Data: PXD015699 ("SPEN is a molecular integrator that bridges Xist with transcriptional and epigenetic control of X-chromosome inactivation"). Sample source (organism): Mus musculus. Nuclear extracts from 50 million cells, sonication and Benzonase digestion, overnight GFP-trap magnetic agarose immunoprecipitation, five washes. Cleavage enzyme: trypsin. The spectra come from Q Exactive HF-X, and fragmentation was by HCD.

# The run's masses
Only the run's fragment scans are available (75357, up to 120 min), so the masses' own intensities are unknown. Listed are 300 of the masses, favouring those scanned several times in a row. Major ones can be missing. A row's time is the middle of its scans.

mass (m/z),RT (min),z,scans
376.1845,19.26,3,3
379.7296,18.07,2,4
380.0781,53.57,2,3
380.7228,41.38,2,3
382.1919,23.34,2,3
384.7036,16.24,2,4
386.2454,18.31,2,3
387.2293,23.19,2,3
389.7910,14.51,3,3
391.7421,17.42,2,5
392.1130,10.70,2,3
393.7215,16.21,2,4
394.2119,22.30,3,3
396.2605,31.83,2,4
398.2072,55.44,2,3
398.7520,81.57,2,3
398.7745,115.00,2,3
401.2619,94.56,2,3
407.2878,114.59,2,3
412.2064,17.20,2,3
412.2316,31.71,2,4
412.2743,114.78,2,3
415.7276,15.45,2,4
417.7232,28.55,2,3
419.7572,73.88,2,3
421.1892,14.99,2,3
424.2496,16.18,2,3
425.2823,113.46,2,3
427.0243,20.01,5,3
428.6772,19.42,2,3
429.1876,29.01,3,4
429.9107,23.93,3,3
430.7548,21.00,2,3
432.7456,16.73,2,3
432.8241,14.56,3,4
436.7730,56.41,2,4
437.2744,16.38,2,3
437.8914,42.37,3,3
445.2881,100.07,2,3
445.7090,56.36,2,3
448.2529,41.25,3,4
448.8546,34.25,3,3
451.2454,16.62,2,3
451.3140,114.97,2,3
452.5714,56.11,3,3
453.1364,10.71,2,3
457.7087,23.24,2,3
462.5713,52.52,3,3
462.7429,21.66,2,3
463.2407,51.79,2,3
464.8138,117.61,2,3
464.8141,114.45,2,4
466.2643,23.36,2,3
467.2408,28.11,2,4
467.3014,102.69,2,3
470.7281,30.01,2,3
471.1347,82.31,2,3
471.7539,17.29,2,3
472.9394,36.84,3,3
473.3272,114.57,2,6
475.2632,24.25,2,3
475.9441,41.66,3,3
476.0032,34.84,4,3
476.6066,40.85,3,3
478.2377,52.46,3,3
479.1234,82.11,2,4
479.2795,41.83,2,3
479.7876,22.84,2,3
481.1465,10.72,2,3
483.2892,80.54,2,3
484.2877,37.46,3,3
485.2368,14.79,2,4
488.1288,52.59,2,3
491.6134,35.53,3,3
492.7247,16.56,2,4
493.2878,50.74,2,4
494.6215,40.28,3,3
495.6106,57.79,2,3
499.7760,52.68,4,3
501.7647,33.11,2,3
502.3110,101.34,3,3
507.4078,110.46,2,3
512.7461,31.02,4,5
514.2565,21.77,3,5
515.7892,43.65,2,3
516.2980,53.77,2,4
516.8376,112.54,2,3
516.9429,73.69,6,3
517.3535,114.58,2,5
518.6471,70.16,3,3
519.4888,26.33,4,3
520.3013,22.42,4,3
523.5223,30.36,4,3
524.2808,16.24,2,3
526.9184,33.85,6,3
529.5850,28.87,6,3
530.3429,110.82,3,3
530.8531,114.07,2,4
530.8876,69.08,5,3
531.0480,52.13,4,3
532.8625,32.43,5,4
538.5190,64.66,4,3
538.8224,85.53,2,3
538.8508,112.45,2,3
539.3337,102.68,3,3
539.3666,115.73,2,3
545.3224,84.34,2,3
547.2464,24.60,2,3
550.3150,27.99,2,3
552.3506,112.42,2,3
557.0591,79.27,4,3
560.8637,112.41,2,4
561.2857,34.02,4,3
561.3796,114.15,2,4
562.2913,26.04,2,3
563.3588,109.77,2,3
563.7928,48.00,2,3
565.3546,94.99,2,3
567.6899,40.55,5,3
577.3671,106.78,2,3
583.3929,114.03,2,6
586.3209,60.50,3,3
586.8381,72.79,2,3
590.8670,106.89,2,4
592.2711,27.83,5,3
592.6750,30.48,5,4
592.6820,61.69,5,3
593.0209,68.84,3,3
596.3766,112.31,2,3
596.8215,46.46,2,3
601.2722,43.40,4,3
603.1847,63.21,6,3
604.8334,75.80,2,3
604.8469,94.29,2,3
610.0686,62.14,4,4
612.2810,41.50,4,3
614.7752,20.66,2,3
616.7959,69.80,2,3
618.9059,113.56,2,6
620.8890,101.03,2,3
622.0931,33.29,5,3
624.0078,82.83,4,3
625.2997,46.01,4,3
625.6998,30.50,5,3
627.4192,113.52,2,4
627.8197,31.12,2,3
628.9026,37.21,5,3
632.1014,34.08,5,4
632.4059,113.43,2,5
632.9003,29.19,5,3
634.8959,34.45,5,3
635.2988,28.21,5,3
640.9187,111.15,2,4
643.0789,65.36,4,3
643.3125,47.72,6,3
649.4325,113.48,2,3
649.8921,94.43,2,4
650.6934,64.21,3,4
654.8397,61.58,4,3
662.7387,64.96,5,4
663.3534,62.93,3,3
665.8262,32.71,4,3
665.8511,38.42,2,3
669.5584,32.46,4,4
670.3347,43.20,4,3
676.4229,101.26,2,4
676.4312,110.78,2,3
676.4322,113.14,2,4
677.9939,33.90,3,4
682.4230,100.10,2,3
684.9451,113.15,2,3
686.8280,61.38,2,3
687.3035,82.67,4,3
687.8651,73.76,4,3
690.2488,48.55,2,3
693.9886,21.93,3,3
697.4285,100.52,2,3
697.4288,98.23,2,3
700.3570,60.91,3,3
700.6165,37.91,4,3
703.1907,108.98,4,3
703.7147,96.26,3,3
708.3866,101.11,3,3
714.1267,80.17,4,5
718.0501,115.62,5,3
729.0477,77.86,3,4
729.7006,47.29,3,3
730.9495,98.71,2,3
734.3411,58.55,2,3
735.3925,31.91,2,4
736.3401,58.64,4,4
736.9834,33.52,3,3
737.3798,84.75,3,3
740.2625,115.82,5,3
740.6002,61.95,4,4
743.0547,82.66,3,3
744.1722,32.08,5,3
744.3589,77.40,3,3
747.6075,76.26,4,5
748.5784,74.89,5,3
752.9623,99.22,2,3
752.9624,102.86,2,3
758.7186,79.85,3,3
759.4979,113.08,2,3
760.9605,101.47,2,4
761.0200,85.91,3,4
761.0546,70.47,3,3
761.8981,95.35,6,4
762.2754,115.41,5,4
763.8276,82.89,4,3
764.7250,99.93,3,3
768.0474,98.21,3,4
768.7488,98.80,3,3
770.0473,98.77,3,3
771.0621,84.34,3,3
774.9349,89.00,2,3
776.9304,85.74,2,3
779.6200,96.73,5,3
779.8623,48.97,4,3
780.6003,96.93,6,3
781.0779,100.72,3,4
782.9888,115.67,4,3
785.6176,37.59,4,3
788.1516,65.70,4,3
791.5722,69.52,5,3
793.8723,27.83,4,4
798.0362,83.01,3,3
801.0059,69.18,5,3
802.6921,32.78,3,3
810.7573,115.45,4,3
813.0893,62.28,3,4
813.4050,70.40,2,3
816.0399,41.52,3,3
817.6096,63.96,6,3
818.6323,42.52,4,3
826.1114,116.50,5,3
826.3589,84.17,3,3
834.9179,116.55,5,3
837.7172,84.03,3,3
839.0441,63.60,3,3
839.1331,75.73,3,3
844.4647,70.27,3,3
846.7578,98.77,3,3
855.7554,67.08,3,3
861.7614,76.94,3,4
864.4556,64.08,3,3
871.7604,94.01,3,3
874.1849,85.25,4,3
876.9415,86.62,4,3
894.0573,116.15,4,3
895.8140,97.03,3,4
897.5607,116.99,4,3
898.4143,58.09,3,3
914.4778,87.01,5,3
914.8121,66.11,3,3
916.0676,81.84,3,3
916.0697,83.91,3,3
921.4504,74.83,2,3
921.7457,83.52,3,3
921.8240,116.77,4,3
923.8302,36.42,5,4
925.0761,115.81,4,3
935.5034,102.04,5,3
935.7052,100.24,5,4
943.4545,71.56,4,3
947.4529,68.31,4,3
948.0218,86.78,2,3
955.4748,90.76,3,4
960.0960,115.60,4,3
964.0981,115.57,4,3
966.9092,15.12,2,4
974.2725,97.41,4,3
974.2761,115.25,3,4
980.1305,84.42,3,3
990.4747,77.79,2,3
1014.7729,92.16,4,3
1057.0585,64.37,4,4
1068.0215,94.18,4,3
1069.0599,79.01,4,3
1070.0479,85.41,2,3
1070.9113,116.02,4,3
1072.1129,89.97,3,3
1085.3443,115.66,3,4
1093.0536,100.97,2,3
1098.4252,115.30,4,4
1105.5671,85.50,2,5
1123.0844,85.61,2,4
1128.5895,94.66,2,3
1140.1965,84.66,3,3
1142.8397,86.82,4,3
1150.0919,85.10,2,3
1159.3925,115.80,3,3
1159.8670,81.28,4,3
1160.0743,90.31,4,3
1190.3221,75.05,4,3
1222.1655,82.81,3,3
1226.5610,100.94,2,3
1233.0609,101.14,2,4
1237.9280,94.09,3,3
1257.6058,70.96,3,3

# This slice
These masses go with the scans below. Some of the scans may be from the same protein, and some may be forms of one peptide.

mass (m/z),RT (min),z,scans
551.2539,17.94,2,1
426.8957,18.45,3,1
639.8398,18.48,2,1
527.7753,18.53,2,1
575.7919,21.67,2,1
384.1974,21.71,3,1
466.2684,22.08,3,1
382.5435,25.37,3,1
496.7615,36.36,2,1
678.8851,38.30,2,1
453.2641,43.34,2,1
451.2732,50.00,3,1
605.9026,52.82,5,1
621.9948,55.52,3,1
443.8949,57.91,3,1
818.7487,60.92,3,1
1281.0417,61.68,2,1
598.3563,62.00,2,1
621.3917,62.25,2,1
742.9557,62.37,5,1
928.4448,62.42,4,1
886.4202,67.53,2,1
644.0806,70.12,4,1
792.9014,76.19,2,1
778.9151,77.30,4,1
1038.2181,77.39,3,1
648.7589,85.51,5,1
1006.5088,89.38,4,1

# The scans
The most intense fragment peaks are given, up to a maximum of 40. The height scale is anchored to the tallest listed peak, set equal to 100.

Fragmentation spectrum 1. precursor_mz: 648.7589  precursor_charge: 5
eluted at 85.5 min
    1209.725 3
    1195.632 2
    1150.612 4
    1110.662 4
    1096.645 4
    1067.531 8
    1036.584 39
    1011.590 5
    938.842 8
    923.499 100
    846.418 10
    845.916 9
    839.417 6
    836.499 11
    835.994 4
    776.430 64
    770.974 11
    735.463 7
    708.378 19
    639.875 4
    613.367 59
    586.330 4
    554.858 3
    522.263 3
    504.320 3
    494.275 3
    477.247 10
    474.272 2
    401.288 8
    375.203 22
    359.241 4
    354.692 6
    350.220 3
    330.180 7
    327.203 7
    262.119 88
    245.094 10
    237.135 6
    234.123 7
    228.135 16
Putative IDs:
1. NIVVVEGVRIPFLLSGTSYKDLMPHDLAR (confidence 90%)
Protein: Trifunctional enzyme subunit beta, mitochondrial (Hadhb, Q99JY0)
Fragment ions:
    1209.725 3 ?
    1195.632 2 y10
    1150.612 4 ?
    1110.662 4 ?
    1096.645 4 ?
    1067.531 8 y9
    1036.584 39 ?
    1011.590 5 ?
    938.842 8 y25+++
    923.499 100 ?
    846.418 10 y15++ isotope
    845.916 9 y15++
    839.417 6 y7
    836.499 11 ?
    835.994 4 ?
    776.430 64 ?
    770.974 11 ?
    735.463 7 ?
    708.378 19 y6
    639.875 4 ?
    613.367 59 ?
    586.330 4 ?
    554.858 3 ?
    522.263 3 ?
    504.320 3 ?
    494.275 3 ?
    477.247 10 ?
    474.272 2 y4
    401.288 8 ?
    375.203 22 ?
    359.241 4 y3
    354.692 6 y6++
    350.220 3 ?
    330.180 7 ?
    327.203 7 b3
    262.119 88 ?
    245.094 10 ?
    237.135 6 ?
    234.123 7 ?
    228.135 16 b2
Probable second peptide in the scan: FNIFYPDLIR, 2+, precursor 649.35. Ions: b2 262.119, b3 375.203, y3 401.288, y5 613.367, y6 776.430, y7 923.499, y8 1036.584

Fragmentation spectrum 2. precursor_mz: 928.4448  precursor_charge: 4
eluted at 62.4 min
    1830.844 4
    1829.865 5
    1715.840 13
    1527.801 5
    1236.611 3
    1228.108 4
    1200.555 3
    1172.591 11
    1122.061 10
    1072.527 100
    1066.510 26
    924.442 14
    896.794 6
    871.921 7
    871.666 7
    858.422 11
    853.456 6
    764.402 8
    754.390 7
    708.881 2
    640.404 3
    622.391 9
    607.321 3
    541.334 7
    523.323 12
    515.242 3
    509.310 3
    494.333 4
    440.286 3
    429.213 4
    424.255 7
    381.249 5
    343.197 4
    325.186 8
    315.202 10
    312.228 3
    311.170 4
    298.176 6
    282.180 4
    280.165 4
Putative IDs:
1. LDGQTPHDERQDSINAYNEPNSTKFVFMLSTR (confidence 60%)
Protein: SWI/SNF-related matrix-associated actin-dependent regulator of chromatin subfamily A member 5 (Smarca5, Q91ZW3), if the peptide is right
Fragment ions:
    1830.844 4 ?
    1829.865 5 ?
    1715.840 13 ?
    1527.801 5 y13
    1236.611 3 ?
    1228.108 4 ?
    1200.555 3 ?
    1172.591 11 ?
    1122.061 10 ?
    1072.527 100 ?
    1066.510 26 ?
    924.442 14 ?
    896.794 6 ?
    871.921 7 ?
    871.666 7 ?
    858.422 11 ?
    853.456 6 y7
    764.402 8 y13++
    754.390 7 y6
    708.881 2 ?
    640.404 3 ?
    622.391 9 ?
    607.321 3 y5
    541.334 7 ?
    523.323 12 ?
    515.242 3 b5
    509.310 3 ?
    494.333 4 ?
    440.286 3 ?
    429.213 4 ?
    424.255 7 ?
    381.249 5 ?
    343.197 4 ?
    325.186 8 ?
    315.202 10 ?
    312.228 3 ?
    311.170 4 ?
    298.176 6 ?
    282.180 4 ?
    280.165 4 ?

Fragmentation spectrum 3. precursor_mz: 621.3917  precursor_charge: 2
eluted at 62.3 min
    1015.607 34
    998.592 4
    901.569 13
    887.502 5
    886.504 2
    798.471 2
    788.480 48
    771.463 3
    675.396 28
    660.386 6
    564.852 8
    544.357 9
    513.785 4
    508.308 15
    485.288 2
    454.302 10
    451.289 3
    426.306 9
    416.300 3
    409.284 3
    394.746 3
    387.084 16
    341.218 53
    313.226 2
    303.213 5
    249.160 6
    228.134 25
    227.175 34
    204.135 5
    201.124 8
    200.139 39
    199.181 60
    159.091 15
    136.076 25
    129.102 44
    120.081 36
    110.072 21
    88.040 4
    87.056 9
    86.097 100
Putative IDs:
1. LLNILMQLRK (confidence 99%)
Protein: SWI/SNF-related matrix-associated actin-dependent regulator of chromatin subfamily A member 5 (Smarca5, Q91ZW3) (or a close relative)
Fragment ions:
    1015.607 34 y8
    998.592 4 y8-NH3
    901.569 13 y7
    887.502 5 ?
    886.504 2 ?
    798.471 2 ?
    788.480 48 y6
    771.463 3 y6-NH3
    675.396 28 y5
    660.386 6 ?
    564.852 8 y9++
    544.357 9 y4
    513.785 4 ?
    508.308 15 y8++
    485.288 2 ?
    454.302 10 b4
    451.289 3 y7++
    426.306 9 a4
    416.300 3 y3
    409.284 3 ?
    394.746 3 y6++
    387.084 16 ?
    341.218 53 b3
    313.226 2 a3
    303.213 5 y2
    249.160 6 ?
    228.134 25 int(LN)
    227.175 34 b2
    204.135 5 ?
    201.124 8 ?
    200.139 39 int(LN-CO)
    199.181 60 a2
    159.091 15 ?
    136.076 25 ?
    129.102 44 y1-H2O
    120.081 36 ?
    110.072 21 ?
    88.040 4 ?
    87.056 9 imm N
    86.097 100 imm L/I

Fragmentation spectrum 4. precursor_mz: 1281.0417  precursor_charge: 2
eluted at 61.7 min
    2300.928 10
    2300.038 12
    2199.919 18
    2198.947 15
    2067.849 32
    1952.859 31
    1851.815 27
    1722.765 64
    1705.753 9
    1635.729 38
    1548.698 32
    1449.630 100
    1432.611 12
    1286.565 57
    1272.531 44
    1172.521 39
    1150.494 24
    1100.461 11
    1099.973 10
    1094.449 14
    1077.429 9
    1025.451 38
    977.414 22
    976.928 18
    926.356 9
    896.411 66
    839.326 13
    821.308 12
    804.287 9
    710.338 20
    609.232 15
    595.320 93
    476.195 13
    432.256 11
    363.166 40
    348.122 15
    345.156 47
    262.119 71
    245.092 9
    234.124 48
Putative IDs:
1. NFTMDTESSVYNFEGEDYREK (confidence 99%)
Protein: SWI/SNF-related matrix-associated actin-dependent regulator of chromatin subfamily A member 5 (Smarca5, Q91ZW3)
Fragment ions:
    2300.928 10 ?
    2300.038 12 ?
    2199.919 18 ?
    2198.947 15 ?
    2067.849 32 ?
    1952.859 31 y16
    1851.815 27 y15
    1722.765 64 y14
    1705.753 9 ?
    1635.729 38 y13
    1548.698 32 y12
    1449.630 100 y11
    1432.611 12 y11-NH3
    1286.565 57 y10
    1272.531 44 precursor-NH3++
    1172.521 39 y9
    1150.494 24 y19++
    1100.461 11 ?
    1099.973 10 y18++
    1094.449 14 b10-H2O
    1077.429 9 ?
    1025.451 38 y8
    977.414 22 ?
    976.928 18 y16++
    926.356 9 b8
    896.411 66 y7
    839.326 13 b7
    821.308 12 b7-H2O
    804.287 9 ?
    710.338 20 ?
    609.232 15 b5
    595.320 93 y4
    476.195 13 b4-H2O
    432.256 11 y3
    363.166 40 b3
    348.122 15 int(TMD)
    345.156 47 b3-H2O
    262.119 71 b2
    245.092 9 b2-NH3
    234.124 48 a2

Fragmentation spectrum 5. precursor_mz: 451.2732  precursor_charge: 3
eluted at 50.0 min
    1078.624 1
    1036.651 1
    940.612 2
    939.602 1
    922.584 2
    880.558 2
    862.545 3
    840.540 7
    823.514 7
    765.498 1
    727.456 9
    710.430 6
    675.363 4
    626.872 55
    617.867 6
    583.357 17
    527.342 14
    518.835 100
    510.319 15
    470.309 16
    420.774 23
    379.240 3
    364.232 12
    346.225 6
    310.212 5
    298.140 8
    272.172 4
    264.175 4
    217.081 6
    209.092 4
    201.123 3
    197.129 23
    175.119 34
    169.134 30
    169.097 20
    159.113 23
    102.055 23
Putative IDs:
1. VSEPVLSLPVRR (confidence 99%)
Protein: RNA demethylase ALKBH5 (Alkbh5, Q3TSG4)
Fragment ions:
    1078.624 1 ?
    1036.651 1 ?
    940.612 2 ?
    939.602 1 y8
    922.584 2 y8-NH3
    880.558 2 ?
    862.545 3 ?
    840.540 7 y7
    823.514 7 y7-NH3
    765.498 1 ?
    727.456 9 y6
    710.430 6 y6-NH3
    675.363 4 ?
    626.872 55 y11++
    617.867 6 y11-H2O++
    583.357 17 y10++
    527.342 14 y4
    518.835 100 y9++
    510.319 15 y4-NH3
    470.309 16 y8++
    420.774 23 y7++
    379.240 3 ?
    364.232 12 y6++
    346.225 6 y9+++
    310.212 5 int(PVL)
    298.140 8 b3-H2O
    272.172 4 ?
    264.175 4 y4++
    217.081 6 int(SE)
    209.092 4 ?
    201.123 3 int(LS)
    197.129 23 int(PV)
    175.119 34 y1
    169.134 30 int(PV-CO)
    169.097 20 b2-H2O
    159.113 23 a2
    102.055 23 imm E

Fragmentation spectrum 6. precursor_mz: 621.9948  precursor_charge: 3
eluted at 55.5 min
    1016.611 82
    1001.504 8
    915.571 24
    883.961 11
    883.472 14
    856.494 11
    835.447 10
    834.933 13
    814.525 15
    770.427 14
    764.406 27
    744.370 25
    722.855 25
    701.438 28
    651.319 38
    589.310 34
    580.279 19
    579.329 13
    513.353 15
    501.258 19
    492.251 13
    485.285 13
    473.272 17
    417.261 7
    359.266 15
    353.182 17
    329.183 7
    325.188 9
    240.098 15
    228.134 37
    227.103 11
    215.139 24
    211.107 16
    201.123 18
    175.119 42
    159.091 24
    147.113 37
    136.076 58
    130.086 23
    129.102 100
Putative IDs:
1. VDREMLKEVIASGNFR (confidence 90%)
Protein: F-box only protein 5 (Fbxo5, Q7TSG3)
Fragment ions:
    1016.611 82 ?
    1001.504 8 b8
    915.571 24 ?
    883.961 11 ?
    883.472 14 ?
    856.494 11 ?
    835.447 10 ?
    834.933 13 ?
    814.525 15 ?
    770.427 14 ?
    764.406 27 y7
    744.370 25 b6
    722.855 25 ?
    701.438 28 ?
    651.319 38 y6
    589.310 34 ?
    580.279 19 y5
    579.329 13 ?
    513.353 15 ?
    501.258 19 b8++
    492.251 13 b8-H2O++
    485.285 13 ?
    473.272 17 ?
    417.261 7 ?
    359.266 15 ?
    353.182 17 ?
    329.183 7 int(IASG)
    325.188 9 ?
    240.098 15 ?
    228.134 37 ?
    227.103 11 ?
    215.139 24 ?
    211.107 16 ?
    201.123 18 ?
    175.119 42 y1
    159.091 24 ?
    147.113 37 ?
    136.076 58 ?
    130.086 23 ?
    129.102 100 ?

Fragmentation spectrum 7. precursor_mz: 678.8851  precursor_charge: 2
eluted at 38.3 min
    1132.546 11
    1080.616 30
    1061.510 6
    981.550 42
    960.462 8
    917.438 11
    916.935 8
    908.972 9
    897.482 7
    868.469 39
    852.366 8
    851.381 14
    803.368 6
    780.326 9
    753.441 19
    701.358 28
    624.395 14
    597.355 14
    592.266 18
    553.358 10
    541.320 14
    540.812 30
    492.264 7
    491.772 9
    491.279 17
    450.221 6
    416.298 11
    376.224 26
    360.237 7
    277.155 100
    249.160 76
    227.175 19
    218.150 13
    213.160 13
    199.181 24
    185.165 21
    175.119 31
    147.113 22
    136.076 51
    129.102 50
Putative IDs:
1. YLVIDEAHRIK (confidence 99%)
Protein: SWI/SNF-related matrix-associated actin-dependent regulator of chromatin subfamily A member 5 (Smarca5, Q91ZW3) (or a close relative)
Fragment ions:
    1132.546 11 ?
    1080.616 30 y9
    1061.510 6 ?
    981.550 42 y8
    960.462 8 ?
    917.438 11 ?
    916.935 8 ?
    908.972 9 ?
    897.482 7 ?
    868.469 39 y7
    852.366 8 ?
    851.381 14 ?
    803.368 6 ?
    780.326 9 ?
    753.441 19 y6
    701.358 28 ?
    624.395 14 y5
    597.355 14 y10++
    592.266 18 ?
    553.358 10 y4
    541.320 14 ?
    540.812 30 y9++
    492.264 7 ?
    491.772 9 ?
    491.279 17 y8++
    450.221 6 ?
    416.298 11 y3
    376.224 26 b3
    360.237 7 ?
    277.155 100 b2
    249.160 76 a2
    227.175 19 ?
    218.150 13 ?
    213.160 13 int(LV)
    199.181 24 ?
    185.165 21 int(LV-CO)
    175.119 31 ?
    147.113 22 y1
    136.076 51 imm Y
    129.102 50 y1-H2O

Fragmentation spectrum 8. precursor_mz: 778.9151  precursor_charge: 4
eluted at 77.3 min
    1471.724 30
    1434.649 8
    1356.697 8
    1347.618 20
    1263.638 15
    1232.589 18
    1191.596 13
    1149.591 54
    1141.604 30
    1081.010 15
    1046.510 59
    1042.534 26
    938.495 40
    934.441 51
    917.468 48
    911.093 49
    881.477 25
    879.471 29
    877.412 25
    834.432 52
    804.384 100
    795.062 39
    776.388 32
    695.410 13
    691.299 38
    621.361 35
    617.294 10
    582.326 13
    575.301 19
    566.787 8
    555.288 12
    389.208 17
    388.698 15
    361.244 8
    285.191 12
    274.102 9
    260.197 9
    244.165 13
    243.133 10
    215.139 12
Putative IDs:
1. AYLRDFIYVSQDPKDQLLLGPTYATPK (confidence 90%)
Protein: Trifunctional enzyme subunit beta, mitochondrial (Hadhb, Q99JY0)
Fragment ions:
    1471.724 30 b12
    1434.649 8 ?
    1356.697 8 b11
    1347.618 20 ?
    1263.638 15 ?
    1232.589 18 ?
    1191.596 13 ?
    1149.591 54 ?
    1141.604 30 b9
    1081.010 15 ?
    1046.510 59 ?
    1042.534 26 b8
    938.495 40 ?
    934.441 51 ?
    917.468 48 ?
    911.093 49 ?
    881.477 25 ?
    879.471 29 b7
    877.412 25 ?
    834.432 52 y8
    804.384 100 ?
    795.062 39 ?
    776.388 32 ?
    695.410 13 int(PKDQLL)
    691.299 38 ?
    621.361 35 ?
    617.294 10 ?
    582.326 13 int(PKDQL)
    575.301 19 ?
    566.787 8 ?
    555.288 12 ?
    389.208 17 y7++
    388.698 15 ?
    361.244 8 ?
    285.191 12 ?
    274.102 9 ?
    260.197 9 ?
    244.165 13 y2
    243.133 10 ?
    215.139 12 ?

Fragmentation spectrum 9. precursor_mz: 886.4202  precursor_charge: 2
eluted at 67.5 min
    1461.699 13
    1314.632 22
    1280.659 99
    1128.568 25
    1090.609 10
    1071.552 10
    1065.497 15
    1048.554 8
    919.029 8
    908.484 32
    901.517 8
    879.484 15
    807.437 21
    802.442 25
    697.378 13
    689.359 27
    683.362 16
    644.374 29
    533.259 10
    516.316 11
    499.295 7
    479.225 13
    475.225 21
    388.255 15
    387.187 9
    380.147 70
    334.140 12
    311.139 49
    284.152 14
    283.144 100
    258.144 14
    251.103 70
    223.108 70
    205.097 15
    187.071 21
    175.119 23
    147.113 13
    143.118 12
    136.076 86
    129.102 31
Putative IDs:
1. YFFGEGYTYGAQLQK (confidence 99%)
Protein: RNA demethylase ALKBH5 (Alkbh5, Q3TSG4)
Fragment ions:
    1461.699 13 y13
    1314.632 22 y12
    1280.659 99 ?
    1128.568 25 y10
    1090.609 10 ?
    1071.552 10 y9
    1065.497 15 ?
    1048.554 8 ?
    919.029 8 ?
    908.484 32 y8
    901.517 8 ?
    879.484 15 ?
    807.437 21 y7
    802.442 25 ?
    697.378 13 ?
    689.359 27 ?
    683.362 16 ?
    644.374 29 y6
    533.259 10 ?
    516.316 11 y4
    499.295 7 ?
    479.225 13 ?
    475.225 21 ?
    388.255 15 y3
    387.187 9 ?
    380.147 70 ?
    334.140 12 int(FGE)
    311.139 49 b2
    284.152 14 ?
    283.144 100 a2
    258.144 14 y2-NH3
    251.103 70 ?
    223.108 70 ?
    205.097 15 int(FG)
    187.071 21 int(GE)
    175.119 23 ?
    147.113 13 y1
    143.118 12 ?
    136.076 86 imm Y
    129.102 31 y1-H2O

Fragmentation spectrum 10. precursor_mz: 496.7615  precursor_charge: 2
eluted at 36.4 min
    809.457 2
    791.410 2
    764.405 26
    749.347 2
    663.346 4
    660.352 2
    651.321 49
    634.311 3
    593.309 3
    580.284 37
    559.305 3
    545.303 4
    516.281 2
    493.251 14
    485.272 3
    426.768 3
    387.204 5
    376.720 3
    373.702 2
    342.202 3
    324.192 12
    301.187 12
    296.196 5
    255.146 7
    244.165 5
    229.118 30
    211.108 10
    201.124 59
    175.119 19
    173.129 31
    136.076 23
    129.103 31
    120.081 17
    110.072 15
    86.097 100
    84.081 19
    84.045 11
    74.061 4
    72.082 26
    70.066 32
Compared with scan 6, this peptide measures about 871.45 Da lighter. Recurring here: scan 6's y1, y5, y6 and y7.
Putative IDs:
1. EVIASGNFR (confidence 99%)
Protein: F-box only protein 5 (Fbxo5, Q7TSG3)
Fragment ions:
    809.457 2 ?
    791.410 2 ?
    764.405 26 y7
    749.347 2 ?
    663.346 4 ?
    660.352 2 ?
    651.321 49 y6
    634.311 3 ?
    593.309 3 ?
    580.284 37 y5
    559.305 3 ?
    545.303 4 ?
    516.281 2 ?
    493.251 14 y4
    485.272 3 ?
    426.768 3 ?
    387.204 5 ?
    376.720 3 ?
    373.702 2 y7-H2O++
    342.202 3 b3
    324.192 12 b3-H2O
    301.187 12 ?
    296.196 5 ?
    255.146 7 ?
    244.165 5 ?
    229.118 30 b2
    211.108 10 b2-H2O
    201.124 59 a2
    175.119 19 y1
    173.129 31 ?
    136.076 23 ?
    129.103 31 ?
    120.081 17 imm F
    110.072 15 ?
    86.097 100 imm L/I
    84.081 19 ?
    84.045 11 imm E-H2O
    74.061 4 ?
    72.082 26 imm V
    70.066 32 ?

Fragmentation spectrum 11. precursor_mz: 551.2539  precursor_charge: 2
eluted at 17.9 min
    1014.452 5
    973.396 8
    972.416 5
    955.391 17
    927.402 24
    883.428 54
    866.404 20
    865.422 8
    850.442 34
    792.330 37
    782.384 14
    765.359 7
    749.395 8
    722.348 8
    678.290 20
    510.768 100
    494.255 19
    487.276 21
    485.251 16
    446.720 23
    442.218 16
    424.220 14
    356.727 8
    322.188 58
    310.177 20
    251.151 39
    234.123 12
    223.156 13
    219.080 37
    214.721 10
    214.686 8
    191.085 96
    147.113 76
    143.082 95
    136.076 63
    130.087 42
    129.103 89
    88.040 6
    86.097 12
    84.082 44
Putative IDs:
1. SMTSRDNYK (confidence 99%)
Protein: RNA demethylase ALKBH5 (Alkbh5, Q3TSG4)
Fragment ions:
    1014.452 5 ?
    973.396 8 ?
    972.416 5 ?
    955.391 17 b8
    927.402 24 a8
    883.428 54 y7
    866.404 20 y7-NH3
    865.422 8 y7-H2O
    850.442 34 ?
    792.330 37 b7
    782.384 14 y6
    765.359 7 y6-NH3
    749.395 8 ?
    722.348 8 ?
    678.290 20 b6
    510.768 100 ?
    494.255 19 ?
    487.276 21 ?
    485.251 16 ?
    446.720 23 ?
    442.218 16 y7++
    424.220 14 y3
    356.727 8 ?
    322.188 58 ?
    310.177 20 y2
    251.151 39 ?
    234.123 12 ?
    223.156 13 ?
    219.080 37 b2
    214.721 10 ?
    214.686 8 ?
    191.085 96 a2
    147.113 76 y1
    143.082 95 ?
    136.076 63 imm Y
    130.087 42 y1-NH3
    129.103 89 y1-H2O
    88.040 6 imm D
    86.097 12 ?
    84.082 44 imm K-NH3

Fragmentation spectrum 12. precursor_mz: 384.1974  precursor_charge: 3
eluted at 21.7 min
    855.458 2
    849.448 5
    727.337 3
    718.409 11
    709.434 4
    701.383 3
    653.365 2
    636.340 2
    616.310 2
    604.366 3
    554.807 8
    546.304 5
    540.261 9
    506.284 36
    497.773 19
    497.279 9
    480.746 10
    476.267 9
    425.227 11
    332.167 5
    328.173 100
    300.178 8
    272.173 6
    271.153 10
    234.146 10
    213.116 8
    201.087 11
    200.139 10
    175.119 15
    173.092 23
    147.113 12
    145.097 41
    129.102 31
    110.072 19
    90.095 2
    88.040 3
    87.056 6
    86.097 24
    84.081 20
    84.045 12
Putative IDs:
1. TAEMNEKLSK (confidence 99%)
Protein: SWI/SNF-related matrix-associated actin-dependent regulator of chromatin subfamily A member 5 (Smarca5, Q91ZW3)
Fragment ions:
    855.458 2 ?
    849.448 5 y7
    727.337 3 ?
    718.409 11 y6
    709.434 4 ?
    701.383 3 y6-NH3
    653.365 2 ?
    636.340 2 ?
    616.310 2 ?
    604.366 3 y5
    554.807 8 ?
    546.304 5 ?
    540.261 9 ?
    506.284 36 ?
    497.773 19 ?
    497.279 9 ?
    480.746 10 y8-H2O++
    476.267 9 ?
    425.227 11 y7++
    332.167 5 ?
    328.173 100 ?
    300.178 8 ?
    272.173 6 ?
    271.153 10 ?
    234.146 10 y2
    213.116 8 ?
    201.087 11 ?
    200.139 10 ?
    175.119 15 ?
    173.092 23 b2
    147.113 12 y1
    145.097 41 a2
    129.102 31 y1-H2O
    110.072 19 ?
    90.095 2 ?
    88.040 3 ?
    87.056 6 imm N
    86.097 24 imm L/I
    84.081 20 imm K-NH3
    84.045 12 imm E-H2O

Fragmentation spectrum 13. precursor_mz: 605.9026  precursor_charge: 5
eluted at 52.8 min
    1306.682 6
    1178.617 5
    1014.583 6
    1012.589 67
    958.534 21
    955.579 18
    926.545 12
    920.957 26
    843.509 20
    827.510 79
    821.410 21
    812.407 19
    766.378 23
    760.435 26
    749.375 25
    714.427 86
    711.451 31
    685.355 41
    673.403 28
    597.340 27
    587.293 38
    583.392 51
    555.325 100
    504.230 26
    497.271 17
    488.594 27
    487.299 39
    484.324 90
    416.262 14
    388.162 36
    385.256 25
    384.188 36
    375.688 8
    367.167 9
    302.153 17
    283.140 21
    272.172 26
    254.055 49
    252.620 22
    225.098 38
Putative IDs:
1. HGATHVFASKESEITDEDIDGILERGAK (confidence 90%)
Protein: SWI/SNF-related matrix-associated actin-dependent regulator of chromatin subfamily A member 5 (Smarca5, Q91ZW3)
Fragment ions:
    1306.682 6 ?
    1178.617 5 ?
    1014.583 6 ?
    1012.589 67 ?
    958.534 21 y9
    955.579 18 ?
    926.545 12 ?
    920.957 26 ?
    843.509 20 y8
    827.510 79 ?
    821.410 21 b8
    812.407 19 ?
    766.378 23 y14++
    760.435 26 ?
    749.375 25 ?
    714.427 86 ?
    711.451 31 ?
    685.355 41 ?
    673.403 28 y6
    597.340 27 ?
    587.293 38 ?
    583.392 51 ?
    555.325 100 ?
    504.230 26 b5
    497.271 17 ?
    488.594 27 ?
    487.299 39 ?
    484.324 90 ?
    416.262 14 ?
    388.162 36 ?
    385.256 25 ?
    384.188 36 ?
    375.688 8 b7++
    367.167 9 b4
    302.153 17 b6++
    283.140 21 ?
    272.172 26 ?
    254.055 49 ?
    252.620 22 b5++
    225.098 38 ?
Probable second peptide in the scan: SHYFPGSLRQPVQGSAQVVIPR, 4+, precursor 606.58. Ions: b2 225.098, y2 272.172, y3 385.256, b3 388.162, y4 484.324, y5 583.392, y6 711.451, y9 926.545

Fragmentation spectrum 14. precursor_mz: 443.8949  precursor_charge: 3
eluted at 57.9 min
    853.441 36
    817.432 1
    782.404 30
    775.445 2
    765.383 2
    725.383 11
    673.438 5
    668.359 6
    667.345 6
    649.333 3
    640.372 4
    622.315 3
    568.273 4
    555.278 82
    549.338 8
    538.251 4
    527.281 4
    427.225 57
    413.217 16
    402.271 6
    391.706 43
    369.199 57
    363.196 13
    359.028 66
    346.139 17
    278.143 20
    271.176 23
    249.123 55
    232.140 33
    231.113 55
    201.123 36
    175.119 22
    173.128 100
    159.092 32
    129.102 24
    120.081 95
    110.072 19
Putative IDs:
1. EFSLAGGIWHGR (confidence 99%)
Protein: Isoform 2 of Ataxin-2-like protein (Atxn2l, Q7TQH0-2) (or a close relative)
Fragment ions:
    853.441 36 y8
    817.432 1 ?
    782.404 30 y7
    775.445 2 ?
    765.383 2 y7-NH3
    725.383 11 y6
    673.438 5 ?
    668.359 6 y5
    667.345 6 ?
    649.333 3 ?
    640.372 4 ?
    622.315 3 ?
    568.273 4 ?
    555.278 82 y4
    549.338 8 ?
    538.251 4 y4-NH3
    527.281 4 y10++
    427.225 57 y8++
    413.217 16 ?
    402.271 6 ?
    391.706 43 y7++
    369.199 57 y3
    363.196 13 y6++
    359.028 66 ?
    346.139 17 b3-H2O
    278.143 20 y4++
    271.176 23 ?
    249.123 55 a2
    232.140 33 y2
    231.113 55 ?
    201.123 36 int(SL)
    175.119 22 y1
    173.128 100 int(SL-CO)
    159.092 32 imm W
    129.102 24 ?
    120.081 95 imm F
    110.072 19 imm H
Probable second peptide in the scan: TIHTDVLFGVVK, 3+, precursor 443.59. Ions: y4 402.271, y5 549.338, b5 568.273, b6 667.345

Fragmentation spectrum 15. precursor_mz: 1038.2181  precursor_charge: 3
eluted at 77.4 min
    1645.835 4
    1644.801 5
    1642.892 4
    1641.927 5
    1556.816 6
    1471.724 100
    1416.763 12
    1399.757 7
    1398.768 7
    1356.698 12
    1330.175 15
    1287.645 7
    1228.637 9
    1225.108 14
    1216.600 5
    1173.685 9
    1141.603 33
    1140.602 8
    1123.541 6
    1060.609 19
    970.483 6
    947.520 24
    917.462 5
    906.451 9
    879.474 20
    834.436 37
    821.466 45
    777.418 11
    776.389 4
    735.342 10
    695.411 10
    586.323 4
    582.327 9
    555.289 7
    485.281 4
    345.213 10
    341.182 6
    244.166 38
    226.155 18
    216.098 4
Same neutral mass as scan 8, at another charge and at about the same time. Shared peaks include that scan's b7, b9, b11, b12, y2 and y8.
Putative IDs:
1. AYLRDFIYVSQDPKDQLLLGPTYATPK (confidence 99%)
Protein: Trifunctional enzyme subunit beta, mitochondrial (Hadhb, Q99JY0)
Fragment ions:
    1645.835 4 ?
    1644.801 5 ?
    1642.892 4 ?
    1641.927 5 y15
    1556.816 6 precursor++
    1471.724 100 b12
    1416.763 12 y13
    1399.757 7 y13-NH3
    1398.768 7 y13-H2O
    1356.698 12 b11
    1330.175 15 ?
    1287.645 7 ?
    1228.637 9 b10
    1225.108 14 ?
    1216.600 5 ?
    1173.685 9 y11
    1141.603 33 b9
    1140.602 8 ?
    1123.541 6 ?
    1060.609 19 y10
    970.483 6 b16++
    947.520 24 y9
    917.462 5 ?
    906.451 9 b15++
    879.474 20 b7
    834.436 37 y8
    821.466 45 y15++
    777.418 11 y7
    776.389 4 ?
    735.342 10 ?
    695.411 10 int(PKDQLL)
    586.323 4 ?
    582.327 9 int(PKDQL)
    555.289 7 ?
    485.281 4 ?
    345.213 10 y3
    341.182 6 int(DPK)
    244.166 38 y2
    226.155 18 y2-H2O
    216.098 4 int(SQ)

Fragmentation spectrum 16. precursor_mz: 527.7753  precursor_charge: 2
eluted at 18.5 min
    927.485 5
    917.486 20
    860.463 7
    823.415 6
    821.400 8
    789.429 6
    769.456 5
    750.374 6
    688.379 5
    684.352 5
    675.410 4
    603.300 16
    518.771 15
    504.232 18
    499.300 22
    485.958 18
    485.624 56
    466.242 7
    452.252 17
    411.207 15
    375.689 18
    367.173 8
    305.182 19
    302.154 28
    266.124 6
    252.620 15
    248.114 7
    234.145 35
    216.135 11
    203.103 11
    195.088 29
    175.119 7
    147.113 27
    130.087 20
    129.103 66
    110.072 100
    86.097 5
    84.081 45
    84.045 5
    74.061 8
Compared with scan 13, this peptide measures about 1970.94 Da lighter. Shared peaks include that scan's b4, b5, b5++, b6++, b7++ and b8.
Putative IDs:
1. HGATHVFASK (confidence 99%)
Protein: SWI/SNF-related matrix-associated actin-dependent regulator of chromatin subfamily A member 5 (Smarca5, Q91ZW3)
Fragment ions:
    927.485 5 ?
    917.486 20 y9
    860.463 7 y8
    823.415 6 ?
    821.400 8 b8
    789.429 6 y7
    769.456 5 ?
    750.374 6 b7
    688.379 5 y6
    684.352 5 ?
    675.410 4 ?
    603.300 16 b6
    518.771 15 precursor-H2O++
    504.232 18 b5
    499.300 22 ?
    485.958 18 ?
    485.624 56 ?
    466.242 7 ?
    452.252 17 y4
    411.207 15 b8++
    375.689 18 b7++
    367.173 8 b4
    305.182 19 y3
    302.154 28 b6++
    266.124 6 b3
    252.620 15 b5++
    248.114 7 b3-H2O
    234.145 35 y2
    216.135 11 y2-H2O
    203.103 11 ?
    195.088 29 b2
    175.119 7 ?
    147.113 27 y1
    130.087 20 y1-NH3
    129.103 66 y1-H2O
    110.072 100 imm H
    86.097 5 ?
    84.081 45 imm K-NH3
    84.045 5 ?
    74.061 8 imm T

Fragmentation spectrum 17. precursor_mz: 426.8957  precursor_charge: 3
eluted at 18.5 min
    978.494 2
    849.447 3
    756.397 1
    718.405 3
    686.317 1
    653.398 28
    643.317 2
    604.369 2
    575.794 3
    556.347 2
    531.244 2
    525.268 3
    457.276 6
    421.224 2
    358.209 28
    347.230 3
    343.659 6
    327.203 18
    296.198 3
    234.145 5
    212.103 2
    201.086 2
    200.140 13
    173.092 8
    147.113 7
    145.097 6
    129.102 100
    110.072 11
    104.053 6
Against scan 12, the neutral mass is about 128.09 Da heavier. The peaks in common include scan 12's y1, y2, y5, y6 and y7.
Putative IDs:
1. KTAEMNEKLSK (confidence 90%)
Protein: SWI/SNF-related matrix-associated actin-dependent regulator of chromatin subfamily A member 5 (Smarca5, Q91ZW3)
Fragment ions:
    978.494 2 y8
    849.447 3 y7
    756.397 1 ?
    718.405 3 y6
    686.317 1 ?
    653.398 28 ?
    643.317 2 ?
    604.369 2 y5
    575.794 3 y10++
    556.347 2 ?
    531.244 2 ?
    525.268 3 y9++
    457.276 6 ?
    421.224 2 precursor-NH3+++
    358.209 28 ?
    347.230 3 y3
    343.659 6 ?
    327.203 18 ?
    296.198 3 ?
    234.145 5 y2
    212.103 2 ?
    201.086 2 ?
    200.140 13 ?
    173.092 8 ?
    147.113 7 y1
    145.097 6 ?
    129.102 100 y1-H2O
    110.072 11 ?
    104.053 6 imm M
Probable second peptide in the scan: AKPVVPNK, 2+, precursor 426.77. Ions: b2 200.140, y3 358.209, y4 457.276, y5 556.347, y6 653.398

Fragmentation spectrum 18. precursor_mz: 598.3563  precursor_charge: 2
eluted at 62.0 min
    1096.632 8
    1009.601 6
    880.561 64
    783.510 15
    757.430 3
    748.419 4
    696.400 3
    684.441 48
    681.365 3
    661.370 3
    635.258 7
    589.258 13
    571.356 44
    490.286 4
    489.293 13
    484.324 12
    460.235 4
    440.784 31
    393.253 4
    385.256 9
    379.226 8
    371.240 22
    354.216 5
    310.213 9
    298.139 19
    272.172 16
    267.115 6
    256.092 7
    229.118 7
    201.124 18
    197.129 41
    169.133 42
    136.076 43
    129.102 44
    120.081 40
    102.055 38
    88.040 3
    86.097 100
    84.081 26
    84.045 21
Compared with scan 5, this peptide measures about 156.10 Da lighter. Moved by the same mass, divided by the ion's charge: that scan's y4 to 371.240 (y3 here), y6 to 571.356 (y5 here), y7 to 684.441 (y6 here), y8 to 783.510 (y7 here), y9++ to 440.784 (y8++ here).
Putative IDs:
1. VSEPVLSLPVR (confidence 99%)
Protein: RNA demethylase ALKBH5 (Alkbh5, Q3TSG4)
Fragment ions:
    1096.632 8 y10
    1009.601 6 y9
    880.561 64 y8
    783.510 15 y7
    757.430 3 ?
    748.419 4 ?
    696.400 3 ?
    684.441 48 y6
    681.365 3 ?
    661.370 3 ?
    635.258 7 ?
    589.258 13 ?
    571.356 44 y5
    490.286 4 ?
    489.293 13 ?
    484.324 12 y4
    460.235 4 ?
    440.784 31 y8++
    393.253 4 ?
    385.256 9 ?
    379.226 8 ?
    371.240 22 y3
    354.216 5 y3-NH3
    310.213 9 int(PVL)
    298.139 19 b3-H2O
    272.172 16 ?
    267.115 6 ?
    256.092 7 ?
    229.118 7 ?
    201.124 18 int(LS)
    197.129 41 int(PV)
    169.133 42 int(PV-CO)
    136.076 43 ?
    129.102 44 ?
    120.081 40 ?
    102.055 38 imm E
    88.040 3 ?
    86.097 100 imm L/I
    84.081 26 ?
    84.045 21 imm E-H2O

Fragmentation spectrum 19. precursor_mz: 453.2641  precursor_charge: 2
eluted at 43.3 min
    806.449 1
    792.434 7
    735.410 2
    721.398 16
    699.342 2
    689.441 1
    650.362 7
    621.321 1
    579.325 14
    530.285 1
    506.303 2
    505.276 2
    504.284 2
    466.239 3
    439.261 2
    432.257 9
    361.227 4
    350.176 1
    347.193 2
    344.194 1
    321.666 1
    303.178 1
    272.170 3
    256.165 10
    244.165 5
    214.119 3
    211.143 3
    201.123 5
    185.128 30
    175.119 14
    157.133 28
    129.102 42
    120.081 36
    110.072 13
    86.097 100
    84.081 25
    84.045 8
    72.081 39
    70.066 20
Putative IDs:
1. LAAAFAVSR (confidence 99%)
Protein: Trifunctional enzyme subunit beta, mitochondrial (Hadhb, Q99JY0)
Fragment ions:
    806.449 1 ?
    792.434 7 y8
    735.410 2 ?
    721.398 16 y7
    699.342 2 ?
    689.441 1 ?
    650.362 7 y6
    621.321 1 ?
    579.325 14 y5
    530.285 1 ?
    506.303 2 ?
    505.276 2 ?
    504.284 2 ?
    466.239 3 ?
    439.261 2 ?
    432.257 9 y4
    361.227 4 ?
    350.176 1 ?
    347.193 2 ?
    344.194 1 y3-NH3
    321.666 1 ?
    303.178 1 ?
    272.170 3 ?
    256.165 10 b3
    244.165 5 ?
    214.119 3 int(AAA)
    211.143 3 ?
    201.123 5 ?
    185.128 30 b2
    175.119 14 y1
    157.133 28 a2
    129.102 42 ?
    120.081 36 imm F
    110.072 13 ?
    86.097 100 imm L/I
    84.081 25 ?
    84.045 8 ?
    72.081 39 imm V
    70.066 20 ?

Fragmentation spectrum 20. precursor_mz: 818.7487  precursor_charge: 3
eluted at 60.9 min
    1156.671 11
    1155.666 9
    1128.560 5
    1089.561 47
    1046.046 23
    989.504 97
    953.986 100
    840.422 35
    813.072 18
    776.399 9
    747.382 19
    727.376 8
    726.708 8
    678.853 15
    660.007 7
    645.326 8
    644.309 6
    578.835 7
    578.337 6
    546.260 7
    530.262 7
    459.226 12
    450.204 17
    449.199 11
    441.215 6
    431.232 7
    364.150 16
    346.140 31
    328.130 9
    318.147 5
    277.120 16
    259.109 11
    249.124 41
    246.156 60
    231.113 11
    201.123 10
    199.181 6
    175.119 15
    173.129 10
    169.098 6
Compared with scan 14, the neutral mass is about 1124.56 Da heavier. The peaks in common include scan 14's y1. Moved by the same mass, divided by the ion's charge: scan 14's y4++ to 840.422 (y15++ here), y7++ to 953.986 (y18++ here), y8++ to 989.504 (y19++ here), y10++ to 1089.561 (y21++ here).
Putative IDs:
1. EFSLAGGIWHGRAEGLQVGQDAR (confidence 99%)
Protein: Isoform 2 of Ataxin-2-like protein (Atxn2l, Q7TQH0-2) (or a close relative)
Fragment ions:
    1156.671 11 ?
    1155.666 9 ?
    1128.560 5 ?
    1089.561 47 y21++
    1046.046 23 y20++
    989.504 97 y19++
    953.986 100 y18++
    840.422 35 y15++
    813.072 18 precursor-NH3+++
    776.399 9 ?
    747.382 19 y14++
    727.376 8 ?
    726.708 8 y21+++
    678.853 15 y13++
    660.007 7 ?
    645.326 8 y6
    644.309 6 b7-H2O
    578.835 7 ?
    578.337 6 ?
    546.260 7 y5
    530.262 7 b5-H2O
    459.226 12 b4-H2O
    450.204 17 ?
    449.199 11 ?
    441.215 6 ?
    431.232 7 ?
    364.150 16 b3
    346.140 31 b3-H2O
    328.130 9 ?
    318.147 5 ?
    277.120 16 b2
    259.109 11 b2-H2O
    249.124 41 a2
    246.156 60 y2
    231.113 11 ?
    201.123 10 int(SL)
    199.181 6 ?
    175.119 15 y1
    173.129 10 int(SL-CO)
    169.098 6 ?

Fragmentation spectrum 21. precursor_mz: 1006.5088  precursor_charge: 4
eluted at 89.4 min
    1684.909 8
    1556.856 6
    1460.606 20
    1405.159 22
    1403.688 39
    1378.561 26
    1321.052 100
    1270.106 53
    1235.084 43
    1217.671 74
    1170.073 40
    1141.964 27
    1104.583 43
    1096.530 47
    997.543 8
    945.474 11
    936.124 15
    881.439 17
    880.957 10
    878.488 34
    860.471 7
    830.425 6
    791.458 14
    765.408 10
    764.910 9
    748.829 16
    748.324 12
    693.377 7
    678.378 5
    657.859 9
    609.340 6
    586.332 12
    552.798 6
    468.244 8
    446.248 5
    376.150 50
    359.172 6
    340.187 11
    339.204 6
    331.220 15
Putative IDs:
1. FRLNFLSPELPAVAEFSTNETMGHSADRLAAAFAVSR (confidence 90%)
Protein: Trifunctional enzyme subunit beta, mitochondrial (Hadhb, Q99JY0)
Fragment ions:
    1684.909 8 b15
    1556.856 6 ?
    1460.606 20 ?
    1405.159 22 ?
    1403.688 39 y27++
    1378.561 26 ?
    1321.052 100 ?
    1270.106 53 y24++
    1235.084 43 ?
    1217.671 74 b10
    1170.073 40 y22++
    1141.964 27 ?
    1104.583 43 b9
    1096.530 47 y21++
    997.543 8 ?
    945.474 11 y18++
    936.124 15 y27+++
    881.439 17 ?
    880.957 10 y17++
    878.488 34 b7
    860.471 7 b7-H2O
    830.425 6 y16++
    791.458 14 b6
    765.408 10 y15++ isotope
    764.910 9 y15++
    748.829 16 ?
    748.324 12 ?
    693.377 7 b12++
    678.378 5 b5
    657.859 9 b11++
    609.340 6 b10++
    586.332 12 ?
    552.798 6 b9++
    468.244 8 int(PAVAE)
    446.248 5 ?
    376.150 50 ?
    359.172 6 ?
    340.187 11 int(PEL)
    339.204 6 int(PAVA)
    331.220 15 ?

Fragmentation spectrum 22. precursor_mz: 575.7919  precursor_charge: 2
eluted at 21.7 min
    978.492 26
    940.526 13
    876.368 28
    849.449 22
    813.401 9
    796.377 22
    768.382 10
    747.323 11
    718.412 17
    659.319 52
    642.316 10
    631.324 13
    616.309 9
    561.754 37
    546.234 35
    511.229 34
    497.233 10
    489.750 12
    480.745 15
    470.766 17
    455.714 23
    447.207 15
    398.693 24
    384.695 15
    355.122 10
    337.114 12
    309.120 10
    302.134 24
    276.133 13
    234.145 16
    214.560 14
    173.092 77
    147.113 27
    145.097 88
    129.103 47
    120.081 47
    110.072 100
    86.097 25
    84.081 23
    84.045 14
Same neutral mass as scan 12, at another charge and at about the same time. The peaks in common include that scan's b2, y1, y2, y6 and y7.
Putative IDs:
1. TAEMNEKLSK (confidence 99%)
Protein: SWI/SNF-related matrix-associated actin-dependent regulator of chromatin subfamily A member 5 (Smarca5, Q91ZW3)
Fragment ions:
    978.492 26 y8
    940.526 13 ?
    876.368 28 ?
    849.449 22 y7
    813.401 9 ?
    796.377 22 ?
    768.382 10 ?
    747.323 11 ?
    718.412 17 y6
    659.319 52 ?
    642.316 10 ?
    631.324 13 ?
    616.309 9 ?
    561.754 37 ?
    546.234 35 ?
    511.229 34 ?
    497.233 10 ?
    489.750 12 y8++
    480.745 15 y8-H2O++
    470.766 17 ?
    455.714 23 ?
    447.207 15 ?
    398.693 24 ?
    384.695 15 ?
    355.122 10 ?
    337.114 12 ?
    309.120 10 ?
    302.134 24 b3
    276.133 13 ?
    234.145 16 y2
    214.560 14 ?
    173.092 77 b2
    147.113 27 y1
    145.097 88 a2
    129.103 47 y1-H2O
    120.081 47 ?
    110.072 100 ?
    86.097 25 imm L/I
    84.081 23 imm K-NH3
    84.045 14 imm E-H2O

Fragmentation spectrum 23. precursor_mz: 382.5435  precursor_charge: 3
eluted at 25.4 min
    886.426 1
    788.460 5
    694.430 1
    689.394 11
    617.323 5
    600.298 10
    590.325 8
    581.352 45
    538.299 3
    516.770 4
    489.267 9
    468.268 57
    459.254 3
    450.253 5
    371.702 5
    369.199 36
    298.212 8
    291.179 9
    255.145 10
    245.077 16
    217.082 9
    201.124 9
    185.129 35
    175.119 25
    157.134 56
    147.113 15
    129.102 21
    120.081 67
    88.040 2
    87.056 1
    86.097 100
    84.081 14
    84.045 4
Putative IDs:
1. IDEVVSRAEK (confidence 99%)
Protein: RNA demethylase ALKBH5 (Alkbh5, Q3TSG4)
Fragment ions:
    886.426 1 ?
    788.460 5 y7
    694.430 1 ?
    689.394 11 y6
    617.323 5 ?
    600.298 10 ?
    590.325 8 y5
    581.352 45 ?
    538.299 3 ?
    516.770 4 y9++
    489.267 9 ?
    468.268 57 ?
    459.254 3 y8++
    450.253 5 y8-H2O++
    371.702 5 ?
    369.199 36 ?
    298.212 8 ?
    291.179 9 ?
    255.145 10 ?
    245.077 16 ?
    217.082 9 ?
    201.124 9 a2
    185.129 35 ?
    175.119 25 ?
    157.134 56 ?
    147.113 15 y1
    129.102 21 y1-H2O
    120.081 67 ?
    88.040 2 imm D
    87.056 1 ?
    86.097 100 imm L/I
    84.081 14 imm K-NH3
    84.045 4 imm E-H2O
Probable second peptide in the scan: ALIVGHR, 2+, precursor 383.24. Ions: y1 175.119, b2 185.129, b3 298.212, y3 369.199, y4 468.268, y5 581.352

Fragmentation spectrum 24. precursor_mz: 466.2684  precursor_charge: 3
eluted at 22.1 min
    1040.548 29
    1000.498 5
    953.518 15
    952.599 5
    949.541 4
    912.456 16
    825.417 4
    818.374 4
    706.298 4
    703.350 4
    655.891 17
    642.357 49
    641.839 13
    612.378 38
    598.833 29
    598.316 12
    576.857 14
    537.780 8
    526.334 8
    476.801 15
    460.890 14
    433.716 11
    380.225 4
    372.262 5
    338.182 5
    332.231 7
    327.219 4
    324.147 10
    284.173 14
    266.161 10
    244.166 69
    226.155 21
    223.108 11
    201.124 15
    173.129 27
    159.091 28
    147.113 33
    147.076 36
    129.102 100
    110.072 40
Putative IDs:
1. LSGNTRDPALKPK (confidence 99%)
Protein: RNA demethylase ALKBH5 (Alkbh5, Q3TSG4)
Fragment ions:
    1040.548 29 ?
    1000.498 5 ?
    953.518 15 ?
    952.599 5 ?
    949.541 4 ?
    912.456 16 b9
    825.417 4 ?
    818.374 4 ?
    706.298 4 ?
    703.350 4 ?
    655.891 17 ?
    642.357 49 y12++
    641.839 13 ?
    612.378 38 ?
    598.833 29 y11++
    598.316 12 ?
    576.857 14 ?
    537.780 8 ?
    526.334 8 ?
    476.801 15 ?
    460.890 14 ?
    433.716 11 ?
    380.225 4 ?
    372.262 5 y3
    338.182 5 ?
    332.231 7 ?
    327.219 4 y6++
    324.147 10 ?
    284.173 14 ?
    266.161 10 ?
    244.166 69 y2
    226.155 21 y2-H2O
    223.108 11 ?
    201.124 15 b2
    173.129 27 a2
    159.091 28 ?
    147.113 33 y1
    147.076 36 ?
    129.102 100 y1-H2O
    110.072 40 ?

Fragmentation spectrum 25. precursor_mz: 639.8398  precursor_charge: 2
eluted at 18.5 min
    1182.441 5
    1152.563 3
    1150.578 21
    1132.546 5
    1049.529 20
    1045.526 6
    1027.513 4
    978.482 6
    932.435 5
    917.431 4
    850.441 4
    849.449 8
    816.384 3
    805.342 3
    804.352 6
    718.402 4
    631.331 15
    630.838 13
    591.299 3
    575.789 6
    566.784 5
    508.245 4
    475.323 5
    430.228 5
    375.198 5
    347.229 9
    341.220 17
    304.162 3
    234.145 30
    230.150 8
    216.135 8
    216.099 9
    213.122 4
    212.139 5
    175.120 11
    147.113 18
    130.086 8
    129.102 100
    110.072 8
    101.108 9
Same neutral mass as scan 17, at another charge and at about the same time. Recurring here: that scan's y1, y2, y3, y6, y7, y8 and y10++.
Putative IDs:
1. KTAEMNEKLSK (confidence 99%)
Protein: SWI/SNF-related matrix-associated actin-dependent regulator of chromatin subfamily A member 5 (Smarca5, Q91ZW3)
Fragment ions:
    1182.441 5 ?
    1152.563 3 ?
    1150.578 21 y10
    1132.546 5 b10
    1049.529 20 y9
    1045.526 6 b9
    1027.513 4 b9-H2O
    978.482 6 y8
    932.435 5 b8
    917.431 4 ?
    850.441 4 ?
    849.449 8 y7
    816.384 3 ?
    805.342 3 ?
    804.352 6 b7
    718.402 4 y6
    631.331 15 precursor-NH3++
    630.838 13 precursor-H2O++
    591.299 3 ?
    575.789 6 y10++
    566.784 5 b10++
    508.245 4 ?
    475.323 5 y4
    430.228 5 b4
    375.198 5 ?
    347.229 9 y3
    341.220 17 ?
    304.162 3 ?
    234.145 30 y2
    230.150 8 b2
    216.135 8 y2-H2O
    216.099 9 ?
    213.122 4 b2-NH3
    212.139 5 b2-H2O
    175.120 11 ?
    147.113 18 y1
    130.086 8 y1-NH3
    129.102 100 y1-H2O
    110.072 8 ?
    101.108 9 a1

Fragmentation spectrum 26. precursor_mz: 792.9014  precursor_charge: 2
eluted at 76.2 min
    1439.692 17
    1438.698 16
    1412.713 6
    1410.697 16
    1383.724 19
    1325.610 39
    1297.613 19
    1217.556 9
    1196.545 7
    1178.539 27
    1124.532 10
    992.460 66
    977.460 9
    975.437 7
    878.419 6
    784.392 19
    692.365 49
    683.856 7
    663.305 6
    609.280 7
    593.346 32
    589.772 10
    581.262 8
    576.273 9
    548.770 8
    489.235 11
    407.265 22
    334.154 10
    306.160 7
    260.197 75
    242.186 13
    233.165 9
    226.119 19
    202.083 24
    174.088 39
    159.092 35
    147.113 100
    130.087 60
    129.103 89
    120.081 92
Putative IDs:
1. NSPQFRFDWFLK (confidence 90%)
Protein: SWI/SNF-related matrix-associated actin-dependent regulator of chromatin subfamily A member 5 (Smarca5, Q91ZW3)
Fragment ions:
    1439.692 17 b11 isotope
    1438.698 16 b11
    1412.713 6 ?
    1410.697 16 a11
    1383.724 19 y10
    1325.610 39 b10
    1297.613 19 a10
    1217.556 9 ?
    1196.545 7 ?
    1178.539 27 b9
    1124.532 10 ?
    992.460 66 b8
    977.460 9 ?
    975.437 7 b8-NH3
    878.419 6 ?
    784.392 19 precursor-NH3++
    692.365 49 y10++
    683.856 7 y10-NH3++
    663.305 6 b10++
    609.280 7 ?
    593.346 32 y4
    589.772 10 b9++
    581.262 8 b9-NH3++
    576.273 9 ?
    548.770 8 ?
    489.235 11 ?
    407.265 22 y3
    334.154 10 int(WF)
    306.160 7 int(WF-CO)
    260.197 75 y2
    242.186 13 y2-H2O
    233.165 9 ?
    226.119 19 int(PQ)
    202.083 24 b2
    174.088 39 a2
    159.092 35 imm W
    147.113 100 y1
    130.087 60 y1-NH3
    129.103 89 y1-H2O
    120.081 92 imm F

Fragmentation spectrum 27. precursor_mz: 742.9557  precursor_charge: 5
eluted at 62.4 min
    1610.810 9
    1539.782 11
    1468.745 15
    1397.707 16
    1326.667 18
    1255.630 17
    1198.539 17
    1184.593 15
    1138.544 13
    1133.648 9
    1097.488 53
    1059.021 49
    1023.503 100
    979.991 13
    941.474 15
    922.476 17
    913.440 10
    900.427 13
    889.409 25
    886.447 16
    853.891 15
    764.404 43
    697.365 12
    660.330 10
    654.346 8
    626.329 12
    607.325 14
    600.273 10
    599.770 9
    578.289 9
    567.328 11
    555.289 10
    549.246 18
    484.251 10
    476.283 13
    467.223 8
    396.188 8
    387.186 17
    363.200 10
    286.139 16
Putative IDs:
1. LDGQTPHDERQDSINAYNEPNSTKFVFMLSTR (confidence 60%)
Protein: SWI/SNF-related matrix-associated actin-dependent regulator of chromatin subfamily A member 5 (Smarca5, Q91ZW3), if the peptide is right
Fragment ions:
    1610.810 9 ?
    1539.782 11 ?
    1468.745 15 ?
    1397.707 16 ?
    1326.667 18 ?
    1255.630 17 ?
    1198.539 17 ?
    1184.593 15 ?
    1138.544 13 ?
    1133.648 9 ?
    1097.488 53 ?
    1059.021 49 ?
    1023.503 100 ?
    979.991 13 ?
    941.474 15 ?
    922.476 17 ?
    913.440 10 ?
    900.427 13 ?
    889.409 25 b16++
    886.447 16 ?
    853.891 15 b15++
    764.404 43 y13++
    697.365 12 ?
    660.330 10 ?
    654.346 8 ?
    626.329 12 ?
    607.325 14 y5
    600.273 10 ?
    599.770 9 ?
    578.289 9 ?
    567.328 11 ?
    555.289 10 ?
    549.246 18 ?
    484.251 10 ?
    476.283 13 y4
    467.223 8 ?
    396.188 8 b4-H2O
    387.186 17 ?
    363.200 10 y3
    286.139 16 b3

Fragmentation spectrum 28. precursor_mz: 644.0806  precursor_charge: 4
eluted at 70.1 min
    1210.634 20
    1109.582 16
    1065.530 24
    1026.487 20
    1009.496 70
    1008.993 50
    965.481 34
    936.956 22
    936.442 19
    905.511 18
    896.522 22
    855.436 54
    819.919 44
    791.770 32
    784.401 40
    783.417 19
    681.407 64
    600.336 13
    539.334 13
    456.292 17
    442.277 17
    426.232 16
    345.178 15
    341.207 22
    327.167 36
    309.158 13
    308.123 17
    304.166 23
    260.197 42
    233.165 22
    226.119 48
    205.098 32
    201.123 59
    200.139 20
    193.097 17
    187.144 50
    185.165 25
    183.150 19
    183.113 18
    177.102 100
Putative IDs:
1. GSVTVLSGYAADEITHCIRPQDIK (confidence 99%)
Protein: RNA demethylase ALKBH5 (Alkbh5, Q3TSG4)
Fragment ions:
    1210.634 20 y10
    1109.582 16 y9
    1065.530 24 y19++
    1026.487 20 ?
    1009.496 70 y18++ isotope
    1008.993 50 y18++
    965.481 34 y17++
    936.956 22 y16++
    936.442 19 ?
    905.511 18 ?
    896.522 22 ?
    855.436 54 y15++
    819.919 44 y14++
    791.770 32 ?
    784.401 40 y13++
    783.417 19 ?
    681.407 64 ?
    600.336 13 y5
    539.334 13 ?
    456.292 17 ?
    442.277 17 ?
    426.232 16 b5-H2O
    345.178 15 b4
    341.207 22 ?
    327.167 36 b4-H2O
    309.158 13 ?
    308.123 17 int(SGY)
    304.166 23 ?
    260.197 42 y2
    233.165 22 ?
    226.119 48 b3-H2O
    205.098 32 ?
    201.123 59 ?
    200.139 20 ?
    193.097 17 ?
    187.144 50 ?
    185.165 25 ?
    183.150 19 ?
    183.113 18 ?
    177.102 100 ?

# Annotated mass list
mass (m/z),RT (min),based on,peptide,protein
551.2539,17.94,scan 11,SMTSRDNYK,Alkbh5
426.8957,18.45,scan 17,KTAEMNEKLSK,Smarca5
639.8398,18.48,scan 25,KTAEMNEKLSK,Smarca5
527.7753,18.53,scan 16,HGATHVFASK,Smarca5
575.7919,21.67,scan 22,TAEMNEKLSK,Smarca5
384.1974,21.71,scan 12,TAEMNEKLSK,Smarca5
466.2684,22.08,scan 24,LSGNTRDPALKPK,Alkbh5
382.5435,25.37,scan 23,IDEVVSRAEK,Alkbh5
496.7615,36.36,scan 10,EVIASGNFR,Fbxo5
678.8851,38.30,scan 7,YLVIDEAHRIK,Smarca5 (or a close relative)
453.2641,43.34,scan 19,LAAAFAVSR,Hadhb
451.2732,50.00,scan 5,VSEPVLSLPVRR,Alkbh5
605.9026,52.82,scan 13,HGATHVFASKESEITDEDIDGILERGAK,Smarca5
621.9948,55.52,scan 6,VDREMLKEVIASGNFR,Fbxo5
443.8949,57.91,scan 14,EFSLAGGIWHGR,Atxn2l (or a close relative)
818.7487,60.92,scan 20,EFSLAGGIWHGRAEGLQVGQDAR,Atxn2l (or a close relative)
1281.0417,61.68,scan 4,NFTMDTESSVYNFEGEDYREK,Smarca5
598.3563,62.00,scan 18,VSEPVLSLPVR,Alkbh5
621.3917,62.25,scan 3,LLNILMQLRK,Smarca5 (or a close relative)
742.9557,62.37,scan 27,LDGQTPHDERQDSINAYNEPNSTKFVFMLSTR (uncertain),"Smarca5, if the peptide is right"
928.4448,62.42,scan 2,LDGQTPHDERQDSINAYNEPNSTKFVFMLSTR (uncertain),"Smarca5, if the peptide is right"
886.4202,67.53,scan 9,YFFGEGYTYGAQLQK,Alkbh5
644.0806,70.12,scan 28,GSVTVLSGYAADEITHCIRPQDIK,Alkbh5
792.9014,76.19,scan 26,NSPQFRFDWFLK,Smarca5
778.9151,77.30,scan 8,AYLRDFIYVSQDPKDQLLLGPTYATPK,Hadhb
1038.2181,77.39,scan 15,AYLRDFIYVSQDPKDQLLLGPTYATPK,Hadhb
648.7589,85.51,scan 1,NIVVVEGVRIPFLLSGTSYKDLMPHDLAR,Hadhb
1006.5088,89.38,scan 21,FRLNFLSPELPAVAEFSTNETMGHSADRLAAAFAVSR,Hadhb

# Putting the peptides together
- Scans 1, 8, 15, 19 and 21: 4 peptides of Trifunctional enzyme subunit beta, mitochondrial (Hadhb, Q99JY0). These scans cover residues 54-82, 203-239 and 336-362 of its 475 residues.
- Scans 3, 4, 7, 12, 13, 16, 17, 22, 25 and 26: 8 peptides of SWI/SNF-related matrix-associated actin-dependent regulator of chromatin subfamily A member 5 (Smarca5, Q91ZW3). These scans cover residues 303-313, 445-454, 655-693, 701-721 and 978-989 of its 1051 residues. 2 of the peptides could also come from a close relative. Scans 2 and 27 may belong here too.
- Scans 5, 9, 11, 18, 23, 24 and 28: 7 peptides of RNA demethylase ALKBH5 (Alkbh5, Q3TSG4). These scans cover residues 16-24, 108-117, 134-148, 240-275 and 312-324 of its 395 residues.
- Scans 6 and 10: 2 peptides of F-box only protein 5 (Fbxo5, Q7TSG3). These scans cover residues 190-205 of its 421 residues.
- Scans 14 and 20: 2 peptides of Isoform 2 of Ataxin-2-like protein (Atxn2l, Q7TQH0-2). These scans cover residues 1047-1069 of its 1074 residues. Each could also come from a close relative.